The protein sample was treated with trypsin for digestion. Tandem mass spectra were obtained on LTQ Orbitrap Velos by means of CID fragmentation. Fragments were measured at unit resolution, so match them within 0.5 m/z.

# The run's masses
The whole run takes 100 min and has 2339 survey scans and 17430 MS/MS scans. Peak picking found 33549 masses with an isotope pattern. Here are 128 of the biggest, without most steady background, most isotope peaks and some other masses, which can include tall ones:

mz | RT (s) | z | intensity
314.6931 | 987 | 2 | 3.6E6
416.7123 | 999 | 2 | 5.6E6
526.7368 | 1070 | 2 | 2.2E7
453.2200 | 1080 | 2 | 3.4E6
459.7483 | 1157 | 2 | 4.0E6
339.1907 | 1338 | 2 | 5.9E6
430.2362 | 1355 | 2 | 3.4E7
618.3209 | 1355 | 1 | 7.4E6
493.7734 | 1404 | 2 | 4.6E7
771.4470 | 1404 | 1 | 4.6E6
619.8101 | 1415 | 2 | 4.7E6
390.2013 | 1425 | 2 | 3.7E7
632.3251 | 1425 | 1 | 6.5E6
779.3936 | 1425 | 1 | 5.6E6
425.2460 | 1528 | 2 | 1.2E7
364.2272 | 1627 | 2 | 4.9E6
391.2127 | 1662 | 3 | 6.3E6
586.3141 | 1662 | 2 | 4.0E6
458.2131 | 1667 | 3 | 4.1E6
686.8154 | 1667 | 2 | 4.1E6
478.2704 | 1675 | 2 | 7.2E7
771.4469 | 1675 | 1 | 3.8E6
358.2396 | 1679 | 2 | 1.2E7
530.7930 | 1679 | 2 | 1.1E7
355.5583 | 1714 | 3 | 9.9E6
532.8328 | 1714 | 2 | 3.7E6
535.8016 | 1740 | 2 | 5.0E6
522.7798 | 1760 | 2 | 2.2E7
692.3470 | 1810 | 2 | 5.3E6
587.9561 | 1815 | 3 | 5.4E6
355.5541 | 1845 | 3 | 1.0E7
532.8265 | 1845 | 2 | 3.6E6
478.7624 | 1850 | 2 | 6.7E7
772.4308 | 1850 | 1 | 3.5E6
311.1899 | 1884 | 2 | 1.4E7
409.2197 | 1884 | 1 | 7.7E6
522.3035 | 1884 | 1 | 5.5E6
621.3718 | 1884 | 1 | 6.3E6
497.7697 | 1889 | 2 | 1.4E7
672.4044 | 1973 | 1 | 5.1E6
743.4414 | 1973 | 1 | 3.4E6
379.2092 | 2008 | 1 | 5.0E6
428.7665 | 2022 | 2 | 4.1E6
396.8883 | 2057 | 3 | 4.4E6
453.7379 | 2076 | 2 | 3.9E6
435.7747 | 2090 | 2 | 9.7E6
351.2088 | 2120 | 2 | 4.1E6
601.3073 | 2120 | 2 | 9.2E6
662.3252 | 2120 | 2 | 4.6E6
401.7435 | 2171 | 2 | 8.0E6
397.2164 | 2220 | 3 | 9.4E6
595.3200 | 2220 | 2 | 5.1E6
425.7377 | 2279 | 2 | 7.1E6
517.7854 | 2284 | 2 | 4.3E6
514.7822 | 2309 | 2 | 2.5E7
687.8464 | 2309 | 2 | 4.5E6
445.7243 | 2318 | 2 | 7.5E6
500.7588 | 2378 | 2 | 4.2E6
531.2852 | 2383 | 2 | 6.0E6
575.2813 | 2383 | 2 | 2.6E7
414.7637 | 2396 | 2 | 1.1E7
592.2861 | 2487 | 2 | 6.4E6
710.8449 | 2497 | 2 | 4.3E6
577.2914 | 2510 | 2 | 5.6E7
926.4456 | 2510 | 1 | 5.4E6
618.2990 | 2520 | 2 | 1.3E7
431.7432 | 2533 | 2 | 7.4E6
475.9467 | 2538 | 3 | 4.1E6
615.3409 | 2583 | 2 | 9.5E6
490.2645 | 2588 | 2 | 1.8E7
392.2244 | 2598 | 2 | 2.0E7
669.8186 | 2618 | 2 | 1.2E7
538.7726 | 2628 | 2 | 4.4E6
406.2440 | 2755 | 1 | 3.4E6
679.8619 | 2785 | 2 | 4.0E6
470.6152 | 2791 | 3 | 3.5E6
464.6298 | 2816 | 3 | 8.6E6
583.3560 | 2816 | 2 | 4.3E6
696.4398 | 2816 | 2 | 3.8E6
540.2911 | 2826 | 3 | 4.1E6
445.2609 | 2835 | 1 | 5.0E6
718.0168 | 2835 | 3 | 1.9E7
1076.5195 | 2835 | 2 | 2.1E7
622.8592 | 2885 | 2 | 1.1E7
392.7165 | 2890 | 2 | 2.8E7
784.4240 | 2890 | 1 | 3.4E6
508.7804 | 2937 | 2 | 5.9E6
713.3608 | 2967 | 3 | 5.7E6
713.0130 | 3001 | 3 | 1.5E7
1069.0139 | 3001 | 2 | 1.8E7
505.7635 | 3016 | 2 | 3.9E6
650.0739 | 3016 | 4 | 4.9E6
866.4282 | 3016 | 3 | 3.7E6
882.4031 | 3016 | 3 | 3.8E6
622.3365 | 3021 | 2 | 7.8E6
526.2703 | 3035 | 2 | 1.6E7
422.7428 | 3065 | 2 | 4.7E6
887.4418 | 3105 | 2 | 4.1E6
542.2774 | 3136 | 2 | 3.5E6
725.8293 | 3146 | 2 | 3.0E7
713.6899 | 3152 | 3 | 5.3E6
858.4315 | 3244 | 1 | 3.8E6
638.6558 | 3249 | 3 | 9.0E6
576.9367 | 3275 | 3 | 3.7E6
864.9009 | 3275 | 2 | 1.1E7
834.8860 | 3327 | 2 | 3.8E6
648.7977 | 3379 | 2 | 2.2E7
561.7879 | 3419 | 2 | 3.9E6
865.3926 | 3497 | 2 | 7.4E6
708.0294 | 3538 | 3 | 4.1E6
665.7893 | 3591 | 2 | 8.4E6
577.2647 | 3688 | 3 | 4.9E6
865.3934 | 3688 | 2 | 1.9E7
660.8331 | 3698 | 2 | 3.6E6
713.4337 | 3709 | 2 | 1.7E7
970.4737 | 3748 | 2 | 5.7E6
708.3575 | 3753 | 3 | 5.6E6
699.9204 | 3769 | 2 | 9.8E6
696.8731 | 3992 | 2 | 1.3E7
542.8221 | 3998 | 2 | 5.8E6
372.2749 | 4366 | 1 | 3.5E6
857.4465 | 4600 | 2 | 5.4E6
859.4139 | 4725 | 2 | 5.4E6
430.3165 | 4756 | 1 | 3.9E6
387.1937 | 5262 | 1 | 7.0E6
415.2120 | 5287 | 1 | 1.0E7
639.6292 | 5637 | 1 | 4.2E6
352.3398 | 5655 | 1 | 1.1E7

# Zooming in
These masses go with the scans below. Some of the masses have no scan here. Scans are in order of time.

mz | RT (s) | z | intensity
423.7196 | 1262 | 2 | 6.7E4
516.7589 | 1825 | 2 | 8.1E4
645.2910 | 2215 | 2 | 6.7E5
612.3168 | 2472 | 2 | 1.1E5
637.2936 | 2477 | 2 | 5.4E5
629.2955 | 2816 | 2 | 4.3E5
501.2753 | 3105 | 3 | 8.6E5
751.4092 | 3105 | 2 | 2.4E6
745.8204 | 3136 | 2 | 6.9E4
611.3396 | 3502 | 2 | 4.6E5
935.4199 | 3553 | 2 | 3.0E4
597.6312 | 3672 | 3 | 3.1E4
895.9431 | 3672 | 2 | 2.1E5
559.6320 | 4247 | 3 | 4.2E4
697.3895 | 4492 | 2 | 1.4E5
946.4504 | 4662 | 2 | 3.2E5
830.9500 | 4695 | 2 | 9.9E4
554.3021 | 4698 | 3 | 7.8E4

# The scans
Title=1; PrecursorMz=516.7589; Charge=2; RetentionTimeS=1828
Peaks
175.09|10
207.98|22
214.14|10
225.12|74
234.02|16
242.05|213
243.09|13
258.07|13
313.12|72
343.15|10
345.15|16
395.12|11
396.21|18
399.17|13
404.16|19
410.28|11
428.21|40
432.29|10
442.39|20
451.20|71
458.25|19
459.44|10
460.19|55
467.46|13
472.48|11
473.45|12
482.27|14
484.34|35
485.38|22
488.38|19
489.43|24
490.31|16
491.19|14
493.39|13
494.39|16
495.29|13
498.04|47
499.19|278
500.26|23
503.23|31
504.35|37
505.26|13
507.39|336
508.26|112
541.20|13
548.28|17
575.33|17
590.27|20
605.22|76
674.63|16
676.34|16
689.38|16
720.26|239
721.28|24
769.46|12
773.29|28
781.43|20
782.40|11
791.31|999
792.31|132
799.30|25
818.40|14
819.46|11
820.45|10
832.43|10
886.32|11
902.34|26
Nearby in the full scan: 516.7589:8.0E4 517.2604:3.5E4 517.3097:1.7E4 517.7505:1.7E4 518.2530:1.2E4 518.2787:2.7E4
Top hit: LQAN[Deamidated]GWQSK
Posterior probability: 99%
Fragment assignments: 605.22 y5; 720.26 y6 +N[Deamidated]; 791.31 y7 +A; 460.19 y8(2+) +Q; 242.05 b2 +LQ; 313.12 b3 +A; 428.21 b4 +N[Deamidated]; 799.30 b7 +GWQ; 773.29 y7-H2O; 902.34 y8-NH3; 451.20 y8-H2O(2+); 225.12 b2-NH3; 507.39 precursor-H2O(2+); 721.28 y6 iso1; 792.31 y7 iso1

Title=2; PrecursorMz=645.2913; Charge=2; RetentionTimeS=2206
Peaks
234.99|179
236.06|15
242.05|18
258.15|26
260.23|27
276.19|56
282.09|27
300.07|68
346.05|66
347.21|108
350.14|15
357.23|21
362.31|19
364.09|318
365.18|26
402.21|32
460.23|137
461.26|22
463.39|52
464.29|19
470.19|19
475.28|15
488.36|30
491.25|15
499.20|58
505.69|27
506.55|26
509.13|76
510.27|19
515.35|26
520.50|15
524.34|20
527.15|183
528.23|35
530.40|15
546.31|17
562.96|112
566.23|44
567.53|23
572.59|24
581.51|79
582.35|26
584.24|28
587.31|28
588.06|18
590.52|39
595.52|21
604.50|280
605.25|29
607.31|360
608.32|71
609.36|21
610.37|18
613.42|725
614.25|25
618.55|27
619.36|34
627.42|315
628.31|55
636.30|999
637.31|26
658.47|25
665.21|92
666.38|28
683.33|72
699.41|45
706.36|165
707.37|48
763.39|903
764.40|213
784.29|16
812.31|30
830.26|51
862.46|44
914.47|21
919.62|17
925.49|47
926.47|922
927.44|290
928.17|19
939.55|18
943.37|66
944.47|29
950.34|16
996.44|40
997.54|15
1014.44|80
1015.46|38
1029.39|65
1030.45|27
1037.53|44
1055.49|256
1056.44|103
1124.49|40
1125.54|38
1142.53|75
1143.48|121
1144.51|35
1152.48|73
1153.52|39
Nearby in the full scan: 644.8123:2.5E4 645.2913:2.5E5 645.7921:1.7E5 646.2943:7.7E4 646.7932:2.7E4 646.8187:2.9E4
Top hit: M[Oxidation]SEYGVM[Oxidation]LAEK
Posterior probability: 99%
Fragment assignments: 276.19 y2 +EK; 347.21 y3 +A; 460.23 y4 +L; 607.31 y5 +M[Oxidation]; 706.36 y6 +V; 763.39 y7 +G; 926.47 y8 +Y; 1055.49 y9 +E; 1142.53 y10 +S; 234.99 b2 +M[Oxidation]S; 364.09 b3 +E; 527.15 b4 +Y; 584.24 b5 +G; 683.33 b6 +V; 830.26 b7 +M[Oxidation]; 943.37 b8 +L; 1014.44 b9 +A; 1143.48 b10 +E; 258.15 y2-H2O; 1037.53 y9-H2O; 1124.49 y10-H2O; 562.96 y10-H2O(2+); 346.05 b3-H2O; 509.13 b4-H2O; 566.23 b5-H2O; 665.21 b6-H2O; 812.31 b7-H2O; 996.44 b9-H2O; 499.20 a4; 636.30 precursor-H2O(2+); 365.18 b3 iso1; 461.26 y4 iso1; 510.27 b4-H2O iso1; 608.32 y5 iso1; 666.38 b6-H2O iso1; 707.37 y6 iso1; 764.40 y7 iso1; 927.44 y8 iso1; 944.47 b8 iso1; 997.54 b9-H2O iso1; 1015.46 b9 iso1; 1056.44 y9 iso1; 1144.51 b10 iso1

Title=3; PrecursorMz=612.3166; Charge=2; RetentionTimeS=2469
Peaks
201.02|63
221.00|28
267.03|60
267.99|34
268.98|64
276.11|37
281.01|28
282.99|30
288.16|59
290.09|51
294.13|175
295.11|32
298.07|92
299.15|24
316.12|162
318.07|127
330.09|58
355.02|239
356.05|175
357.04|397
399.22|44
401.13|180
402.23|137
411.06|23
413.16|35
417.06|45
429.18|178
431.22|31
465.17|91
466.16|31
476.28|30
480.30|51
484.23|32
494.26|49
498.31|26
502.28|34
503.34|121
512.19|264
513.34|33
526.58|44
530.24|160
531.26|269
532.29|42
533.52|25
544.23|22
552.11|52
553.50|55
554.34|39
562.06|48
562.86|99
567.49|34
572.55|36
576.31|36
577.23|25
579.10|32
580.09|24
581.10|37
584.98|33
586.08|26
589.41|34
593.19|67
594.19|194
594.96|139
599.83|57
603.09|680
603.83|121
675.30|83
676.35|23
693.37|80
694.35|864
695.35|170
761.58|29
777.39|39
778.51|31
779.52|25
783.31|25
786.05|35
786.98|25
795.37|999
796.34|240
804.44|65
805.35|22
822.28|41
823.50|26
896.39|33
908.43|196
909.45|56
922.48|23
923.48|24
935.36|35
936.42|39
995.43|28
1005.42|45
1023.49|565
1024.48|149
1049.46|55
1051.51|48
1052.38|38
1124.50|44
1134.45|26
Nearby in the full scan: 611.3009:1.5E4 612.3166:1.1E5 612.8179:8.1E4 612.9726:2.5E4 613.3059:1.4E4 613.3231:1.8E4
Top hit: VTDLTYENIR
Posterior probability: 99%
Fragment assignments: 402.23 y3 +NIR; 531.26 y4 +E; 694.35 y5 +Y; 795.37 y6 +T; 908.43 y7 +L; 1023.49 y8 +D; 1124.50 y9 +T; 562.86 y9(2+); 201.02 b2 +VT; 316.12 b3 +D; 429.18 b4 +L; 530.24 b5 +T; 693.37 b6 +Y; 822.28 b7 +E; 936.42 b8 +N; 1049.46 b9 +I; 777.39 y6-H2O; 503.34 y8-H2O(2+); 298.07 b3-H2O; 675.30 b6-H2O; 804.44 b7-H2O; 401.13 a4; 502.28 a5; 512.19 y8(2+) or b5-H2O; 603.09 precursor-H2O(2+); 532.29 y4 iso1; 695.35 y5 iso1; 796.34 y6 iso1; 805.35 b7-H2O iso1; 909.45 y7 iso1; 1024.48 y8 iso1

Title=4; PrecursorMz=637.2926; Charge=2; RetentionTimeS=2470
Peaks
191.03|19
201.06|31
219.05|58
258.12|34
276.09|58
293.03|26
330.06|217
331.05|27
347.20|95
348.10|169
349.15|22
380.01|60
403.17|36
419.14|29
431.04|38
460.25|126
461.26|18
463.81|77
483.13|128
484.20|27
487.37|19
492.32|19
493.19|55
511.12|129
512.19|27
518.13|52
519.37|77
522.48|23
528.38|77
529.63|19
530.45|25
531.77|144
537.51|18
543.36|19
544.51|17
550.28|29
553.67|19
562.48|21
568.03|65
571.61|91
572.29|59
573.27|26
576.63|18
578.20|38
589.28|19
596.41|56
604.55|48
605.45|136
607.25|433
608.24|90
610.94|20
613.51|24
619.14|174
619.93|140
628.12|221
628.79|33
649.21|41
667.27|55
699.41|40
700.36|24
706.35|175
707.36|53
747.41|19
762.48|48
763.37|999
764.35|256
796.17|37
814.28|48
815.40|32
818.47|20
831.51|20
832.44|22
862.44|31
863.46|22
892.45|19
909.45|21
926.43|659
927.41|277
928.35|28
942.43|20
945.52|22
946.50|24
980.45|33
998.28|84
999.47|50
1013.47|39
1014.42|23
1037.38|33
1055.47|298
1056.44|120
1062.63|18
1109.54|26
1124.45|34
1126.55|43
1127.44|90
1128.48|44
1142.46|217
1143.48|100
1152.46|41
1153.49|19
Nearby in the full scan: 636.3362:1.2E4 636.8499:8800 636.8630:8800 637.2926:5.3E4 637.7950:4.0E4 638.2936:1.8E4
Against scan 2, the neutral mass is about 16.00 Da lighter. The peaks in common include that scan's y3, y4, y5, y6, y7, y8, y9 and y10. Shifted by that mass: scan 2's b2 to 219.05, b3 to 348.10, b4 to 511.12, b6 to 667.27, b7 to 814.28.
Top hit: MSEYGVM[Oxidation]LAEK
Posterior probability: 99%
Fragment assignments: 276.09 y2 +EK; 347.20 y3 +A; 460.25 y4 +L; 607.25 y5 +M[Oxidation]; 706.35 y6 +V; 763.37 y7 +G; 926.43 y8 +Y; 1055.47 y9 +E; 1142.46 y10 +S; 571.61 y10(2+); 219.05 b2 +MS; 348.10 b3 +E; 511.12 b4 +Y; 667.27 b6 +GV; 814.28 b7 +M[Oxidation]; 927.41 b8 +L; 998.28 b9 +A; 1127.44 b10 +E; 258.12 y2-H2O; 589.28 y5-H2O; 1037.38 y9-H2O; 1124.45 y10-H2O; 201.06 b2-H2O; 330.06 b3-H2O; 493.19 b4-H2O; 649.21 b6-H2O; 796.17 b7-H2O; 980.45 b9-H2O; 191.03 a2; 483.13 a4; 628.12 precursor-H2O(2+); 461.26 y4 iso1; 512.19 b4 iso1; 608.24 y5 iso1; 707.36 y6 iso1; 764.35 y7 iso1; 815.40 b7 iso1; 928.35 b8 iso1; 999.47 b9 iso1; 1056.44 y9 iso1; 1128.48 b10 iso1; 1143.48 y10 iso1

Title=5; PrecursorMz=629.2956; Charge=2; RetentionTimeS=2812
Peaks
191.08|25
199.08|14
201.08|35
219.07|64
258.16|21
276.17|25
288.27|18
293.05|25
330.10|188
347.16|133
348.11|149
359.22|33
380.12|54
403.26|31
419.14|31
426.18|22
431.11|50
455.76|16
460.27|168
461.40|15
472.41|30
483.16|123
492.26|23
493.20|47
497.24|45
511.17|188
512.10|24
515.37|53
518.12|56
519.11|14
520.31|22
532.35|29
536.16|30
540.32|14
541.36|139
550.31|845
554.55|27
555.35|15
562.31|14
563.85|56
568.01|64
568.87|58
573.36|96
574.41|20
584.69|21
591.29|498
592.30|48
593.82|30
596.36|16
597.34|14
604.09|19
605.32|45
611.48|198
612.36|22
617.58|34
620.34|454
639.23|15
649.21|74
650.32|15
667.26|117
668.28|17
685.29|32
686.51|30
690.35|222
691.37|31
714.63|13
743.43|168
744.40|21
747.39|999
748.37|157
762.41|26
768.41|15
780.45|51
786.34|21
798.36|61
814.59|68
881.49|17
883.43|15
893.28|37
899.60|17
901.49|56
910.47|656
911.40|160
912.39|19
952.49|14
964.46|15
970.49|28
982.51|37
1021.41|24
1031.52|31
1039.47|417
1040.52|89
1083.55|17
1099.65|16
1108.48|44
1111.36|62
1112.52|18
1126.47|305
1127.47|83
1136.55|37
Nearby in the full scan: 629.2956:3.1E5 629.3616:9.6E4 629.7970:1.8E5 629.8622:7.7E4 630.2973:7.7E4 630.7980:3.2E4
Relative to scan 4, this peptide measures about 15.99 Da lighter. The peaks in common include scan 4's b2, b3, b4, b6, y2, y3 and y4. Moved by the same mass: scan 4's b7 to 798.36, b8 to 911.40, b9 to 982.51, b10 to 1111.36, y5 to 591.29.
Top hit: MSEYGVMLAEK
Posterior probability: 99%
Fragment assignments: 276.17 y2 +EK; 347.16 y3 +A; 460.27 y4 +L; 591.29 y5 +M; 690.35 y6 +V; 747.39 y7 +G; 910.47 y8 +Y; 1039.47 y9 +E; 520.31 y9(2+); 1126.47 y10 +S; 563.85 y10(2+); 219.07 b2 +MS; 348.11 b3 +E; 511.17 b4 +Y; 667.26 b6 +GV; 798.36 b7 +M; 911.40 b8 +L; 982.51 b9 +A; 1111.36 b10 +E; 258.16 y2-H2O; 573.36 y5-H2O; 1021.41 y9-H2O; 1108.48 y10-H2O; 201.08 b2-H2O; 330.10 b3-H2O; 493.20 b4-H2O; 649.21 b6-H2O; 191.08 a2; 483.16 a4; 620.34 precursor-H2O(2+); 461.40 y4 iso1; 512.10 b4 iso1; 574.41 y5-H2O iso1; 592.30 y5 iso1; 650.32 b6-H2O iso1; 668.28 b6 iso1; 691.37 y6 iso1; 748.37 y7 iso1; 912.39 b8 iso1; 1040.52 y9 iso1; 1112.52 b10 iso1; 1127.47 y10 iso1

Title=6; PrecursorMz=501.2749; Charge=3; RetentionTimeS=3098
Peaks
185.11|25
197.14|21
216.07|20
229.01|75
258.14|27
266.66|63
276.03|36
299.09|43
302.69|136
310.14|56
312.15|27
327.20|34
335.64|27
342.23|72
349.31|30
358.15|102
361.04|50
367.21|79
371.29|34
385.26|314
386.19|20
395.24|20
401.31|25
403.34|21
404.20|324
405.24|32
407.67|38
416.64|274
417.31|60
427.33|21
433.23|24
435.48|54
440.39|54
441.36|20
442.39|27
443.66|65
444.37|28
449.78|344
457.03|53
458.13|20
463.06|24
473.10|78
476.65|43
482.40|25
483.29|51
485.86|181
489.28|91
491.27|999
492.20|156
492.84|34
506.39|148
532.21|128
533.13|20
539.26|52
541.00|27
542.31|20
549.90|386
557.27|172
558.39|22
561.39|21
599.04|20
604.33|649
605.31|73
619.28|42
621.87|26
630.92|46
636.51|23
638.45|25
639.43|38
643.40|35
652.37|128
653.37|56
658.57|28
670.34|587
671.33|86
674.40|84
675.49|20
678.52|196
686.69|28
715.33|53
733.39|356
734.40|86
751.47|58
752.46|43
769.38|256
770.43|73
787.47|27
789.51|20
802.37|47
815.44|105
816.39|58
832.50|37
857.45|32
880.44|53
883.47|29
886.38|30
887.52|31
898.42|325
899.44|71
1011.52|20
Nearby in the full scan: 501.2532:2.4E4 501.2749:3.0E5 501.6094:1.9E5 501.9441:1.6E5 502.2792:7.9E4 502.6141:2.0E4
Top hit: LQESVIVEISKEQ
Posterior probability: 99%
Fragment assignments: 276.03 y2 +EQ; 404.20 y3 +K; 491.27 y4 +S; 604.33 y5 +I; 302.69 y5(2+); 733.39 y6 +E; 367.21 y6(2+); 832.50 y7 +V; 416.64 y7(2+); 557.27 b5; 670.34 b6 +I; 769.38 b7 +V; 385.26 b7(2+); 898.42 b8 +E; 449.78 b8(2+); 1011.52 b9 +I; 506.39 b9(2+); 549.90 b10(2+) +S; 678.52 b12(2+) +KE; 258.14 y2-H2O; 358.15 y6-H2O(2+); 815.44 y7-NH3; 539.26 b5-H2O; 652.37 b6-H2O; 405.24 y3 iso1; 492.20 y4 iso1; 558.39 b5 iso1; 605.31 y5 iso1; 671.33 b6 iso1; 734.40 y6 iso1; 770.43 b7 iso1; 816.39 y7-NH3 iso1; 899.44 b8 iso1

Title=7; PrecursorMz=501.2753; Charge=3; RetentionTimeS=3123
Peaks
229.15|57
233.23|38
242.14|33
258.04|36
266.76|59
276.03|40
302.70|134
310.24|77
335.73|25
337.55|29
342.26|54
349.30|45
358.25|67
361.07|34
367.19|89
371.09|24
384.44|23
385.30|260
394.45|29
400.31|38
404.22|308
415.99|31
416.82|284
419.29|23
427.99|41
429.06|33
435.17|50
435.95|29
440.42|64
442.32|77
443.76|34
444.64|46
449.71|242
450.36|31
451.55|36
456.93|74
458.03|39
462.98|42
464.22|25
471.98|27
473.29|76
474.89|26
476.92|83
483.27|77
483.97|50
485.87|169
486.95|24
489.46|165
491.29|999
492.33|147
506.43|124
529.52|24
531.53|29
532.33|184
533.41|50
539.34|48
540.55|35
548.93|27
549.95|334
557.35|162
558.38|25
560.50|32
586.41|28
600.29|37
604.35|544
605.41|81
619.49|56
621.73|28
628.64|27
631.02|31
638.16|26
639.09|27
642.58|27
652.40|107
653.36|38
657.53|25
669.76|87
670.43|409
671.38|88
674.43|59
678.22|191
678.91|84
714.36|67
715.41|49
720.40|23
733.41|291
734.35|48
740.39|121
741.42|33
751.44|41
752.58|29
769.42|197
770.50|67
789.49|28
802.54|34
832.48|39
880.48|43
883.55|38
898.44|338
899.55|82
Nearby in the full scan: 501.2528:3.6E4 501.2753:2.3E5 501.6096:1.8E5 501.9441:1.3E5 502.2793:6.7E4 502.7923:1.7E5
Same precursor as scan 6 and at about the same time. Shared peaks include that scan's y3, y4, y5, y5(2+), y6, y6(2+), y7 and y7(2+).
Top hit: LQESVIVEISKEQ
Posterior probability: 99%
Fragment assignments: 404.22 y3 +KEQ; 491.29 y4 +S; 604.35 y5 +I; 302.70 y5(2+); 733.41 y6 +E; 367.19 y6(2+); 832.48 y7 +V; 416.82 y7(2+); 242.14 b2 +LQ; 557.35 b5 +ESV; 670.43 b6 +I; 769.42 b7 +V; 385.30 b7(2+); 898.44 b8 +E; 449.71 b8(2+); 506.43 b9(2+) +I; 549.95 b10(2+) +S; 678.22 b12(2+) +KE; 539.34 b5-H2O; 652.40 b6-H2O; 492.33 y4 iso1; 558.38 b5 iso1; 605.41 y5 iso1; 671.38 b6 iso1; 734.35 y6 iso1; 770.50 b7 iso1; 899.55 b8 iso1

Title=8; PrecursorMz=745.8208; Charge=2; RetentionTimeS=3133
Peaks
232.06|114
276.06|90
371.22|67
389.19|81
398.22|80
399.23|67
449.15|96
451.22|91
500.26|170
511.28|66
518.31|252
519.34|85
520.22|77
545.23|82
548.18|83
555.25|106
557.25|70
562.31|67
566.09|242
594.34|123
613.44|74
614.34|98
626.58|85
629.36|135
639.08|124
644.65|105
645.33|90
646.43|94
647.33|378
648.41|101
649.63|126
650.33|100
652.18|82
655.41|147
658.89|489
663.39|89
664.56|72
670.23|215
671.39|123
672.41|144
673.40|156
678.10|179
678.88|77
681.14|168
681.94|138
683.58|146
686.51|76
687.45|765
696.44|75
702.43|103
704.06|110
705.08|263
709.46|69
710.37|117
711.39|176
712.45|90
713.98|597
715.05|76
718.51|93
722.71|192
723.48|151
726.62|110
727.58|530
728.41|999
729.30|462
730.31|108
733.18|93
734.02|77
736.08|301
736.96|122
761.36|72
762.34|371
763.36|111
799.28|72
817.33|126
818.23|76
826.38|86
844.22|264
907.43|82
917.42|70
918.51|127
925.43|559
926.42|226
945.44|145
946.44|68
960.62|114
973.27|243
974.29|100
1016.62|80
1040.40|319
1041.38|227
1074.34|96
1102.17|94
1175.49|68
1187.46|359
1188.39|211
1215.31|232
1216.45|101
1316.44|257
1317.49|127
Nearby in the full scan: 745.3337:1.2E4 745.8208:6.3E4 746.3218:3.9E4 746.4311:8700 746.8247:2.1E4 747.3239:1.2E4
Top hit: FKLEEDYDM[Oxidation]EGV
Posterior probability: 99%
Fragment assignments: 451.22 y4; 566.09 y5 +D; 844.22 y7 +DY; 973.27 y8 +E; 1215.31 y10 +LE; 672.41 y11(2+) +K; 276.06 b2 +FK; 389.19 b3 +L; 518.31 b4 +E; 647.33 b5 +E; 762.34 b6 +D; 925.43 b7 +Y; 1040.40 b8 +D; 1187.46 b9 +M[Oxidation]; 1316.44 b10 +E; 658.89 b10(2+); 687.45 b11(2+) +G; 548.18 y5-H2O; 371.22 b3-H2O; 500.26 b4-H2O; 629.36 b5-H2O; 907.43 b7-H2O; 519.34 b4 iso1; 648.41 b5 iso1; 763.36 b6 iso1; 926.42 b7 iso1; 974.29 y8 iso1; 1041.38 b8 iso1; 1188.39 b9 iso1; 1216.45 y10 iso1; 1317.49 b10 iso1

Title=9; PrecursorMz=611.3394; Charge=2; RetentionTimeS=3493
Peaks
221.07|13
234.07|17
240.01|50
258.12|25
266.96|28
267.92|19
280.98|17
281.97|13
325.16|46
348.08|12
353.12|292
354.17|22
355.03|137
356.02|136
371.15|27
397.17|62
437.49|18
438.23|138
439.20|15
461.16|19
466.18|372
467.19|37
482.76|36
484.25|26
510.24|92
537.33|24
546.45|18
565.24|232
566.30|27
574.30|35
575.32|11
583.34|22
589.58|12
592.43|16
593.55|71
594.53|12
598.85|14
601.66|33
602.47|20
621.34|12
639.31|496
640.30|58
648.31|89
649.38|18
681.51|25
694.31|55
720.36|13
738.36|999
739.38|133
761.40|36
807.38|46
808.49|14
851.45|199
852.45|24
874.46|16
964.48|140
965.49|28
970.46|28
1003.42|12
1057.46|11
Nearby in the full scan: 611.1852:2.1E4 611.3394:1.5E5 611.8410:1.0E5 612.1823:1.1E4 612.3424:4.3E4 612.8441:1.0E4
Top hit: EQLIVELYSK
Posterior probability: 99%
Fragment assignments: 234.07 y2 +SK; 397.17 y3 +Y; 510.24 y4 +L; 639.31 y5 +E; 738.36 y6 +V; 851.45 y7 +I; 964.48 y8 +L; 482.76 y8(2+); 258.12 b2 +EQ; 371.15 b3 +L; 484.25 b4 +I; 583.34 b5 +V; 240.01 b2-H2O; 353.12 b3-H2O; 466.18 b4-H2O; 565.24 b5-H2O; 694.31 b6-H2O; 807.38 b7-H2O; 970.46 b8-H2O; 640.30 y5 iso1; 739.38 y6 iso1; 852.45 y7 iso1; 965.49 y8 iso1

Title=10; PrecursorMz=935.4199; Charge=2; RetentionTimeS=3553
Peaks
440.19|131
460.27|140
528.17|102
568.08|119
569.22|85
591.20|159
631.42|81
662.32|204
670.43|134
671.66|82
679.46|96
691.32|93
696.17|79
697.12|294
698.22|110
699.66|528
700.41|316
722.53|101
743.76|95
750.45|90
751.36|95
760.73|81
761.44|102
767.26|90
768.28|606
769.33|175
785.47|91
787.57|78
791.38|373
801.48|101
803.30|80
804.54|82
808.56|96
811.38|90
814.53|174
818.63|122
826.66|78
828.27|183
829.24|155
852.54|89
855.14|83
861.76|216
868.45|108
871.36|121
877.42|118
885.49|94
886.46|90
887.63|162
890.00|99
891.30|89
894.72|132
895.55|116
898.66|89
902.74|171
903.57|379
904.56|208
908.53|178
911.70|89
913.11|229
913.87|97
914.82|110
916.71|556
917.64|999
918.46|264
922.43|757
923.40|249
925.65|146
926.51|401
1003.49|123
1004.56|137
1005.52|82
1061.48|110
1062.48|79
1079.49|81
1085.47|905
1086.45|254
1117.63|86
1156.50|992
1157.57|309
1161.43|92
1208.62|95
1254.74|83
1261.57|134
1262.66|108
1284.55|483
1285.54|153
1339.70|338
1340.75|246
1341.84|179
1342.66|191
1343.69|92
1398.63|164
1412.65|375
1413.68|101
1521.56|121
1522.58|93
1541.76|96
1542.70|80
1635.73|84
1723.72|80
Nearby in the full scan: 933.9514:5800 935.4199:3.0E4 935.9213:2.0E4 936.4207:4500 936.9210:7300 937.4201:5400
Top hit: QAEEQQAYMEAMELAK
Posterior probability: 99%
Fragment assignments: 460.27 y4; 591.20 y5 +M; 662.32 y6 +A; 791.38 y7 +E; 922.43 y8 +M; 1085.47 y9 +Y; 1156.50 y10 +A; 1284.55 y11 +Q; 1412.65 y12 +Q; 1541.76 y13 +E; 871.36 y15(2+) +AE; 1079.49 b9; 440.19 b4-H2O; 696.17 b6-H2O; 767.26 b7-H2O; 768.28 b7-NH3; 1061.48 b9-H2O; 1261.57 b11-H2O; 1521.56 b13-H2O; 1635.73 b14-NH3; 926.51 precursor-H2O(2+); 769.33 b7-NH3 iso1; 923.40 y8 iso1; 1086.45 y9 iso1; 1157.57 y10 iso1; 1262.66 b11-H2O iso1; 1285.54 y11 iso1; 1413.68 y12 iso1; 1542.70 y13 iso1

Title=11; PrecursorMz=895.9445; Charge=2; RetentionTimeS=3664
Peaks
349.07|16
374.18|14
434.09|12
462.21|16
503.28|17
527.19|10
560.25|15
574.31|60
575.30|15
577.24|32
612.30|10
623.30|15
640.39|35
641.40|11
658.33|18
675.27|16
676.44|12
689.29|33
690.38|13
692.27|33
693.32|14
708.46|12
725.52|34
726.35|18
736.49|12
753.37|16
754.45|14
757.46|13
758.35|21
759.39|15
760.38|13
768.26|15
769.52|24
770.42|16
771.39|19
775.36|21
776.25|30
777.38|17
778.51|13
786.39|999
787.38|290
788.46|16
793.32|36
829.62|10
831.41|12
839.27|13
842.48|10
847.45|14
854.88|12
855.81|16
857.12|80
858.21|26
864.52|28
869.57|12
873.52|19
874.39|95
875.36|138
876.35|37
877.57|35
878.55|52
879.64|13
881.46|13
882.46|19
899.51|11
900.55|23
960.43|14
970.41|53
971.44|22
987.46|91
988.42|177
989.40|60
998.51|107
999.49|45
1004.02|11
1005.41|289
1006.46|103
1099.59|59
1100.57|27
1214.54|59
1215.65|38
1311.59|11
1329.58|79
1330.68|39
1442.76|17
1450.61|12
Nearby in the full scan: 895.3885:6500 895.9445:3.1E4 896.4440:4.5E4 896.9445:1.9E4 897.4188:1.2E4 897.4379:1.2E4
Top hit: YANLDDTVIPDAENLK
Posterior probability: 99%
Fragment assignments: 574.31 y5; 689.29 y6 +D; 786.39 y7 +P; 998.51 y9 +VI; 1099.59 y10 +T; 1214.54 y11 +D; 1329.58 y12 +D; 577.24 b5; 692.27 b6 +D; 793.32 b7 +T; 1005.41 b9 +VI; 775.36 b7-H2O; 776.25 b7-NH3; 874.39 b8-H2O; 875.36 b8-NH3; 987.46 b9-H2O; 988.42 b9-NH3; 575.30 y5 iso1; 690.38 y6 iso1; 693.32 b6 iso1; 777.38 b7-NH3 iso1; 787.38 y7 iso1; 876.35 b8-NH3 iso1; 989.40 b9-NH3 iso1; 999.49 y9 iso1; 1006.46 b9 iso1; 1100.57 y10 iso1; 1215.65 y11 iso1; 1330.68 y12 iso1

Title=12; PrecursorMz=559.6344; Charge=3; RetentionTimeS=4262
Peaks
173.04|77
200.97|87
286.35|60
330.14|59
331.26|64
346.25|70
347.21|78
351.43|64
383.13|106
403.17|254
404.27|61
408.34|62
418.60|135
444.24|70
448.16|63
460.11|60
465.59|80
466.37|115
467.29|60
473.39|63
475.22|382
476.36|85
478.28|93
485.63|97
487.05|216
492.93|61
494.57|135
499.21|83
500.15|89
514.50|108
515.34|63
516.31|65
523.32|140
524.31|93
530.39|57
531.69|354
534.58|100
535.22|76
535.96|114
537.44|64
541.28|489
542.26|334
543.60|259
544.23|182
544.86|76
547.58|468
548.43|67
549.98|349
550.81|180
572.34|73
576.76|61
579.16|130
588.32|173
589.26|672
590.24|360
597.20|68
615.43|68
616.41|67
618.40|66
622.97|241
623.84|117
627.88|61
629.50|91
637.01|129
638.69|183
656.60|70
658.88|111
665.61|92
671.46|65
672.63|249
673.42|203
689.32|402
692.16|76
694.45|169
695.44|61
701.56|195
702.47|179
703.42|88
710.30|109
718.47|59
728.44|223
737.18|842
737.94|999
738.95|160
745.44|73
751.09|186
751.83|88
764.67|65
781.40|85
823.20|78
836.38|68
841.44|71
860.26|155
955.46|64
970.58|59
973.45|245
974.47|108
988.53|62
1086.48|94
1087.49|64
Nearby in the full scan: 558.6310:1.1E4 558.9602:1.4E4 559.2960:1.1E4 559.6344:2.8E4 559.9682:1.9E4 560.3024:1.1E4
Top hit: EAVTTLLLM[Oxidation]VNEATR
Posterior probability: 99%
Fragment assignments: 347.21 y3 +ATR; 689.32 y6 +VNE; 836.38 y7 +M[Oxidation]; 418.60 y7(2+); 475.22 y8(2+) +L; 531.69 y9(2+) +L; 588.32 y10(2+) +L; 638.69 y11(2+) +T; 200.97 b2 +EA; 615.43 b6; 728.44 b7 +L; 841.44 b8 +L; 988.53 b9 +M[Oxidation]; 544.23 b10(2+) +V; 701.56 b13(2+) +NEA; 751.83 b14(2+) +T; 330.14 y3-NH3; 572.34 y5-H2O; 383.13 b4-H2O; 597.20 b6-H2O; 173.04 a2

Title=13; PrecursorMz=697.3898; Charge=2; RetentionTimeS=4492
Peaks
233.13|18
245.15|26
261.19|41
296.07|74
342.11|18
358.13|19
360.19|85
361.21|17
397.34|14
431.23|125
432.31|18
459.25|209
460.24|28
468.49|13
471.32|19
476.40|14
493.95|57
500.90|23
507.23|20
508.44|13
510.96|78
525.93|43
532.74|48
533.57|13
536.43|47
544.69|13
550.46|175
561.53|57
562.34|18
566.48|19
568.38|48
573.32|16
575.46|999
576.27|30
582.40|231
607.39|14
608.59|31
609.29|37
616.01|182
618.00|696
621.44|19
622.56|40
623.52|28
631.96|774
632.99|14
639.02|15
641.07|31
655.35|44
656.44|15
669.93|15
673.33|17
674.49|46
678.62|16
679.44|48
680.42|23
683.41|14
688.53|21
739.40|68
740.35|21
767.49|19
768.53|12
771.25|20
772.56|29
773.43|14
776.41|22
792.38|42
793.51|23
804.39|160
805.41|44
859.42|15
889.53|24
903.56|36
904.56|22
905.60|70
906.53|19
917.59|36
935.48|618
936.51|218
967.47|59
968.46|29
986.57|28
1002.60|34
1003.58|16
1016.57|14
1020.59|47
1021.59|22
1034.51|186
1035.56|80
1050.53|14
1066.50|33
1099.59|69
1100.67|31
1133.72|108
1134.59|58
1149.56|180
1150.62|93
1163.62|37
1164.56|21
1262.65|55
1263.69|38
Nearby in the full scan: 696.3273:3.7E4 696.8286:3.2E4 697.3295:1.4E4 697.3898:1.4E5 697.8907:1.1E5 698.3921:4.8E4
Top hit: YPVVPVHLDEII
Posterior probability: 99%
Fragment assignments: 245.15 y2 +II; 739.40 y6; 935.48 y8 +PV; 1034.51 y9 +V; 1133.72 y10 +V; 616.01 y11(2+) +P; 261.19 b2 +YP; 360.19 b3 +V; 459.25 b4 +V; 655.35 b6 +PV; 792.38 b7 +H; 905.60 b8 +L; 1020.59 b9 +D; 1149.56 b10 +E; 575.46 b10(2+); 1262.65 b11 +I; 631.96 b11(2+); 917.59 y8-H2O; 1002.60 b9-H2O; 431.23 a4; 361.21 b3 iso1; 460.24 b4 iso1; 656.44 b6 iso1; 740.35 y6 iso1; 793.51 b7 iso1; 906.53 b8 iso1; 936.51 y8 iso1; 1003.58 b9-H2O iso1; 1021.59 b9 iso1; 1035.56 y9 iso1; 1134.59 y10 iso1; 1150.62 b10 iso1; 1263.69 b11 iso1

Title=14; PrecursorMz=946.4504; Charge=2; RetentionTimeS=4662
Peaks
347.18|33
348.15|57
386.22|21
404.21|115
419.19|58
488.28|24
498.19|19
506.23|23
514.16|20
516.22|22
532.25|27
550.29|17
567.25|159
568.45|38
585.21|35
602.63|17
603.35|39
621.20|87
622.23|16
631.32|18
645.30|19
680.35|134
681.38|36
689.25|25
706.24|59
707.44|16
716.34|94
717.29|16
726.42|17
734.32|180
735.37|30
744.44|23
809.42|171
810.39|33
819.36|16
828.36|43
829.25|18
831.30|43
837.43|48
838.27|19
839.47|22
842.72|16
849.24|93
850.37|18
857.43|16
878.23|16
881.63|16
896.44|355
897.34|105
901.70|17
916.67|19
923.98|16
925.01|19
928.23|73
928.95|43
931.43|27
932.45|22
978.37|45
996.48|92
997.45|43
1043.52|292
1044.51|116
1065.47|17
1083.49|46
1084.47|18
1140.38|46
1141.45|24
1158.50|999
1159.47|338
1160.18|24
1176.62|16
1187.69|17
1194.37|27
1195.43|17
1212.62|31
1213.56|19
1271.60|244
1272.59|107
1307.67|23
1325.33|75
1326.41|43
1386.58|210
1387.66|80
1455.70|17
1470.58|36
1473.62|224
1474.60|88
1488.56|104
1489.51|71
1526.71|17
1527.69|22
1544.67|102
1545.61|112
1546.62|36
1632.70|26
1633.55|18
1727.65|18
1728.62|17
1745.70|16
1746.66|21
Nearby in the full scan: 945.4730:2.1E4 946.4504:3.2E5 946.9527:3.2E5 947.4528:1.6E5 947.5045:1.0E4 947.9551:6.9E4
Top hit: AFEASDIDFSELYGSLK
Posterior probability: 99%
Fragment assignments: 347.18 y3 +SLK; 404.21 y4 +G; 567.25 y5 +Y; 680.35 y6 +L; 809.42 y7 +E; 896.44 y8 +S; 1043.52 y9 +F; 1158.50 y10 +D; 1271.60 y11 +I; 1386.58 y12 +D; 1473.62 y13 +S; 1544.67 y14 +A; 837.43 y15(2+) +E; 348.15 b3 +AFE; 419.19 b4 +A; 506.23 b5 +S; 621.20 b6 +D; 734.32 b7 +I; 849.24 b8 +D; 996.48 b9 +F; 1083.49 b10 +S; 1488.56 b13 +ELY; 1545.61 b14 +G; 1632.70 b15 +S; 1745.70 b16 +L; 386.22 y4-H2O; 828.36 y15-H2O(2+); 488.28 b5-H2O; 716.34 b7-H2O; 831.30 b8-H2O; 978.37 b9-H2O; 1194.37 b11-H2O; 1307.67 b12-H2O; 1470.58 b13-H2O; 706.24 a7; 568.45 y5 iso1; 622.23 b6 iso1; 681.38 y6 iso1; 717.29 b7-H2O iso1; 735.37 b7 iso1; 810.39 y7 iso1; 850.37 b8 iso1; 897.34 y8 iso1; 997.45 b9 iso1; 1044.51 y9 iso1; 1084.47 b10 iso1; 1159.47 y10 iso1; 1195.43 b11-H2O iso1; 1272.59 y11 iso1; 1387.66 y12 iso1; 1474.60 y13 iso1; 1489.51 b13 iso1; 1546.62 b14 iso1; 1633.55 b15 iso1; 1746.66 b16 iso1

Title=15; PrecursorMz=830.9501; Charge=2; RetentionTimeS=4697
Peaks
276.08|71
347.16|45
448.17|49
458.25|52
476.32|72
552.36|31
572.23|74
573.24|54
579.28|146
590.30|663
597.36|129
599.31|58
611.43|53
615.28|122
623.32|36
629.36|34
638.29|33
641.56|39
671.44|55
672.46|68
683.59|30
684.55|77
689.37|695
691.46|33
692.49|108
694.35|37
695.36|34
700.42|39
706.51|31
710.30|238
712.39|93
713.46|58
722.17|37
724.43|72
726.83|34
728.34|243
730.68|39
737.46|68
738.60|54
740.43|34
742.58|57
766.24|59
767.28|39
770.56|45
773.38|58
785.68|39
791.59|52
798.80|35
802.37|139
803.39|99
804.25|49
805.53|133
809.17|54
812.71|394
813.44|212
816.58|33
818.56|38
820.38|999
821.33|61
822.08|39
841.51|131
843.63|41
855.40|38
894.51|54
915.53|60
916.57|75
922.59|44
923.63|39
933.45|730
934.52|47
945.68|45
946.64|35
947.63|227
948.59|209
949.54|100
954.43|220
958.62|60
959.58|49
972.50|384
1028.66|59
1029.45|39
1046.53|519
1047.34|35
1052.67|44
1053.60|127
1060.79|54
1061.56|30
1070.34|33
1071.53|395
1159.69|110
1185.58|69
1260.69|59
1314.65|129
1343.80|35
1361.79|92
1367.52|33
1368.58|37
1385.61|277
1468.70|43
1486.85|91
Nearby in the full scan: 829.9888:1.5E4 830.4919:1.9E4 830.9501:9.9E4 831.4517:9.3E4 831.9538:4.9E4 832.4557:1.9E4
Against scan 12, this peptide measures about 16.00 Da lighter. Recurring here: scan 12's b6, b7, b8, y3 and y6. Shifted by that mass: that scan's b9 to 972.50, y7 to 820.38.
Top hit: EAVTTLLLMVNEATR
Posterior probability: 99%
Fragment assignments: 276.08 y2 +TR; 347.16 y3 +A; 476.32 y4 +E; 590.30 y5 +N; 689.37 y6 +V; 820.38 y7 +M; 933.45 y8 +L; 1046.53 y9 +L; 1159.69 y10 +L; 1260.69 y11 +T; 1361.79 y12 +T; 615.28 b6; 728.34 b7 +L; 841.51 b8 +L; 972.50 b9 +M; 1071.53 b10 +V; 1185.58 b11 +N; 1314.65 b12 +E; 1385.61 b13 +A; 1486.85 b14 +T; 572.23 y5-H2O; 802.37 y7-H2O; 915.53 y8-H2O; 597.36 b6-H2O; 710.30 b7-H2O; 954.43 b9-H2O; 1053.60 b10-H2O; 1368.58 b13-NH3; 1468.70 b14-H2O; 700.42 a7; 813.44 a8; 821.33 y7 iso1; 934.52 y8 iso1; 1047.34 y9 iso1

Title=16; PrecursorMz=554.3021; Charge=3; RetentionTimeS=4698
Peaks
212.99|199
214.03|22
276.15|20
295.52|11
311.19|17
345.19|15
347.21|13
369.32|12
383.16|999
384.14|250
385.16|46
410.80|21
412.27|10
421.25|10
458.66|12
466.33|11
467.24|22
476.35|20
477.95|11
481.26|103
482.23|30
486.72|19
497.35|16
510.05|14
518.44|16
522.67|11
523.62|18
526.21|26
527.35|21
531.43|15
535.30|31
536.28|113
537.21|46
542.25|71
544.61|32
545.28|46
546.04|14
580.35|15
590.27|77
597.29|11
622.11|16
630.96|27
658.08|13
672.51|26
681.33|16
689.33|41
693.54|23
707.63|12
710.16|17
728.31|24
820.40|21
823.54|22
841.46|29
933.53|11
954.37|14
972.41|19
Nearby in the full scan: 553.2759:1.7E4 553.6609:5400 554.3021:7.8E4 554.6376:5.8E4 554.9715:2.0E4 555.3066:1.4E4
The same neutral mass as scan 15, in a different charge state and at about the same time. Recurring here: that scan's b7, b8, y2, y5, y6 and y7.
Top hit: EAVTTLLLMVNEATR
Posterior probability: 99%
Fragment assignments: 276.15 y2 +TR; 590.27 y5 +NEA; 689.33 y6 +V; 820.40 y7 +M; 410.80 y7(2+); 467.24 y8(2+) +L; 630.96 y11(2+) +TLL; 728.31 b7; 841.46 b8 +L; 536.28 b10(2+) +MV; 693.54 b13(2+) +NEA; 383.16 b4-H2O; 823.54 b8-H2O; 384.14 b4-H2O iso1

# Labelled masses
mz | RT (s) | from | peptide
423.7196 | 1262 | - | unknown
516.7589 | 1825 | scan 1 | LQAN[Deamidated]GWQSK
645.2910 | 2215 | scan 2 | M[Oxidation]SEYGVM[Oxidation]LAEK
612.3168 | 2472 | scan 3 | VTDLTYENIR
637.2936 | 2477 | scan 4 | MSEYGVM[Oxidation]LAEK
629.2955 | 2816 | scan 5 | MSEYGVMLAEK
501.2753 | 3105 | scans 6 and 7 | LQESVIVEISKEQ
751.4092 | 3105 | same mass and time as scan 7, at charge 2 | LQESVIVEISKEQ
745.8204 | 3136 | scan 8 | FKLEEDYDM[Oxidation]EGV
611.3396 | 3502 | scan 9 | EQLIVELYSK
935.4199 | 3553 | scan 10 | QAEEQQAYMEAMELAK
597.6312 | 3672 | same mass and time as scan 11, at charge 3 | YANLDDTVIPDAENLK
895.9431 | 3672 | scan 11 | YANLDDTVIPDAENLK
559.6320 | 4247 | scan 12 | EAVTTLLLM[Oxidation]VNEATR
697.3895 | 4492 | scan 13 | YPVVPVHLDEII
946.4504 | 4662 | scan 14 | AFEASDIDFSELYGSLK
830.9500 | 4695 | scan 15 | EAVTTLLLMVNEATR
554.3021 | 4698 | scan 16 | EAVTTLLLMVNEATR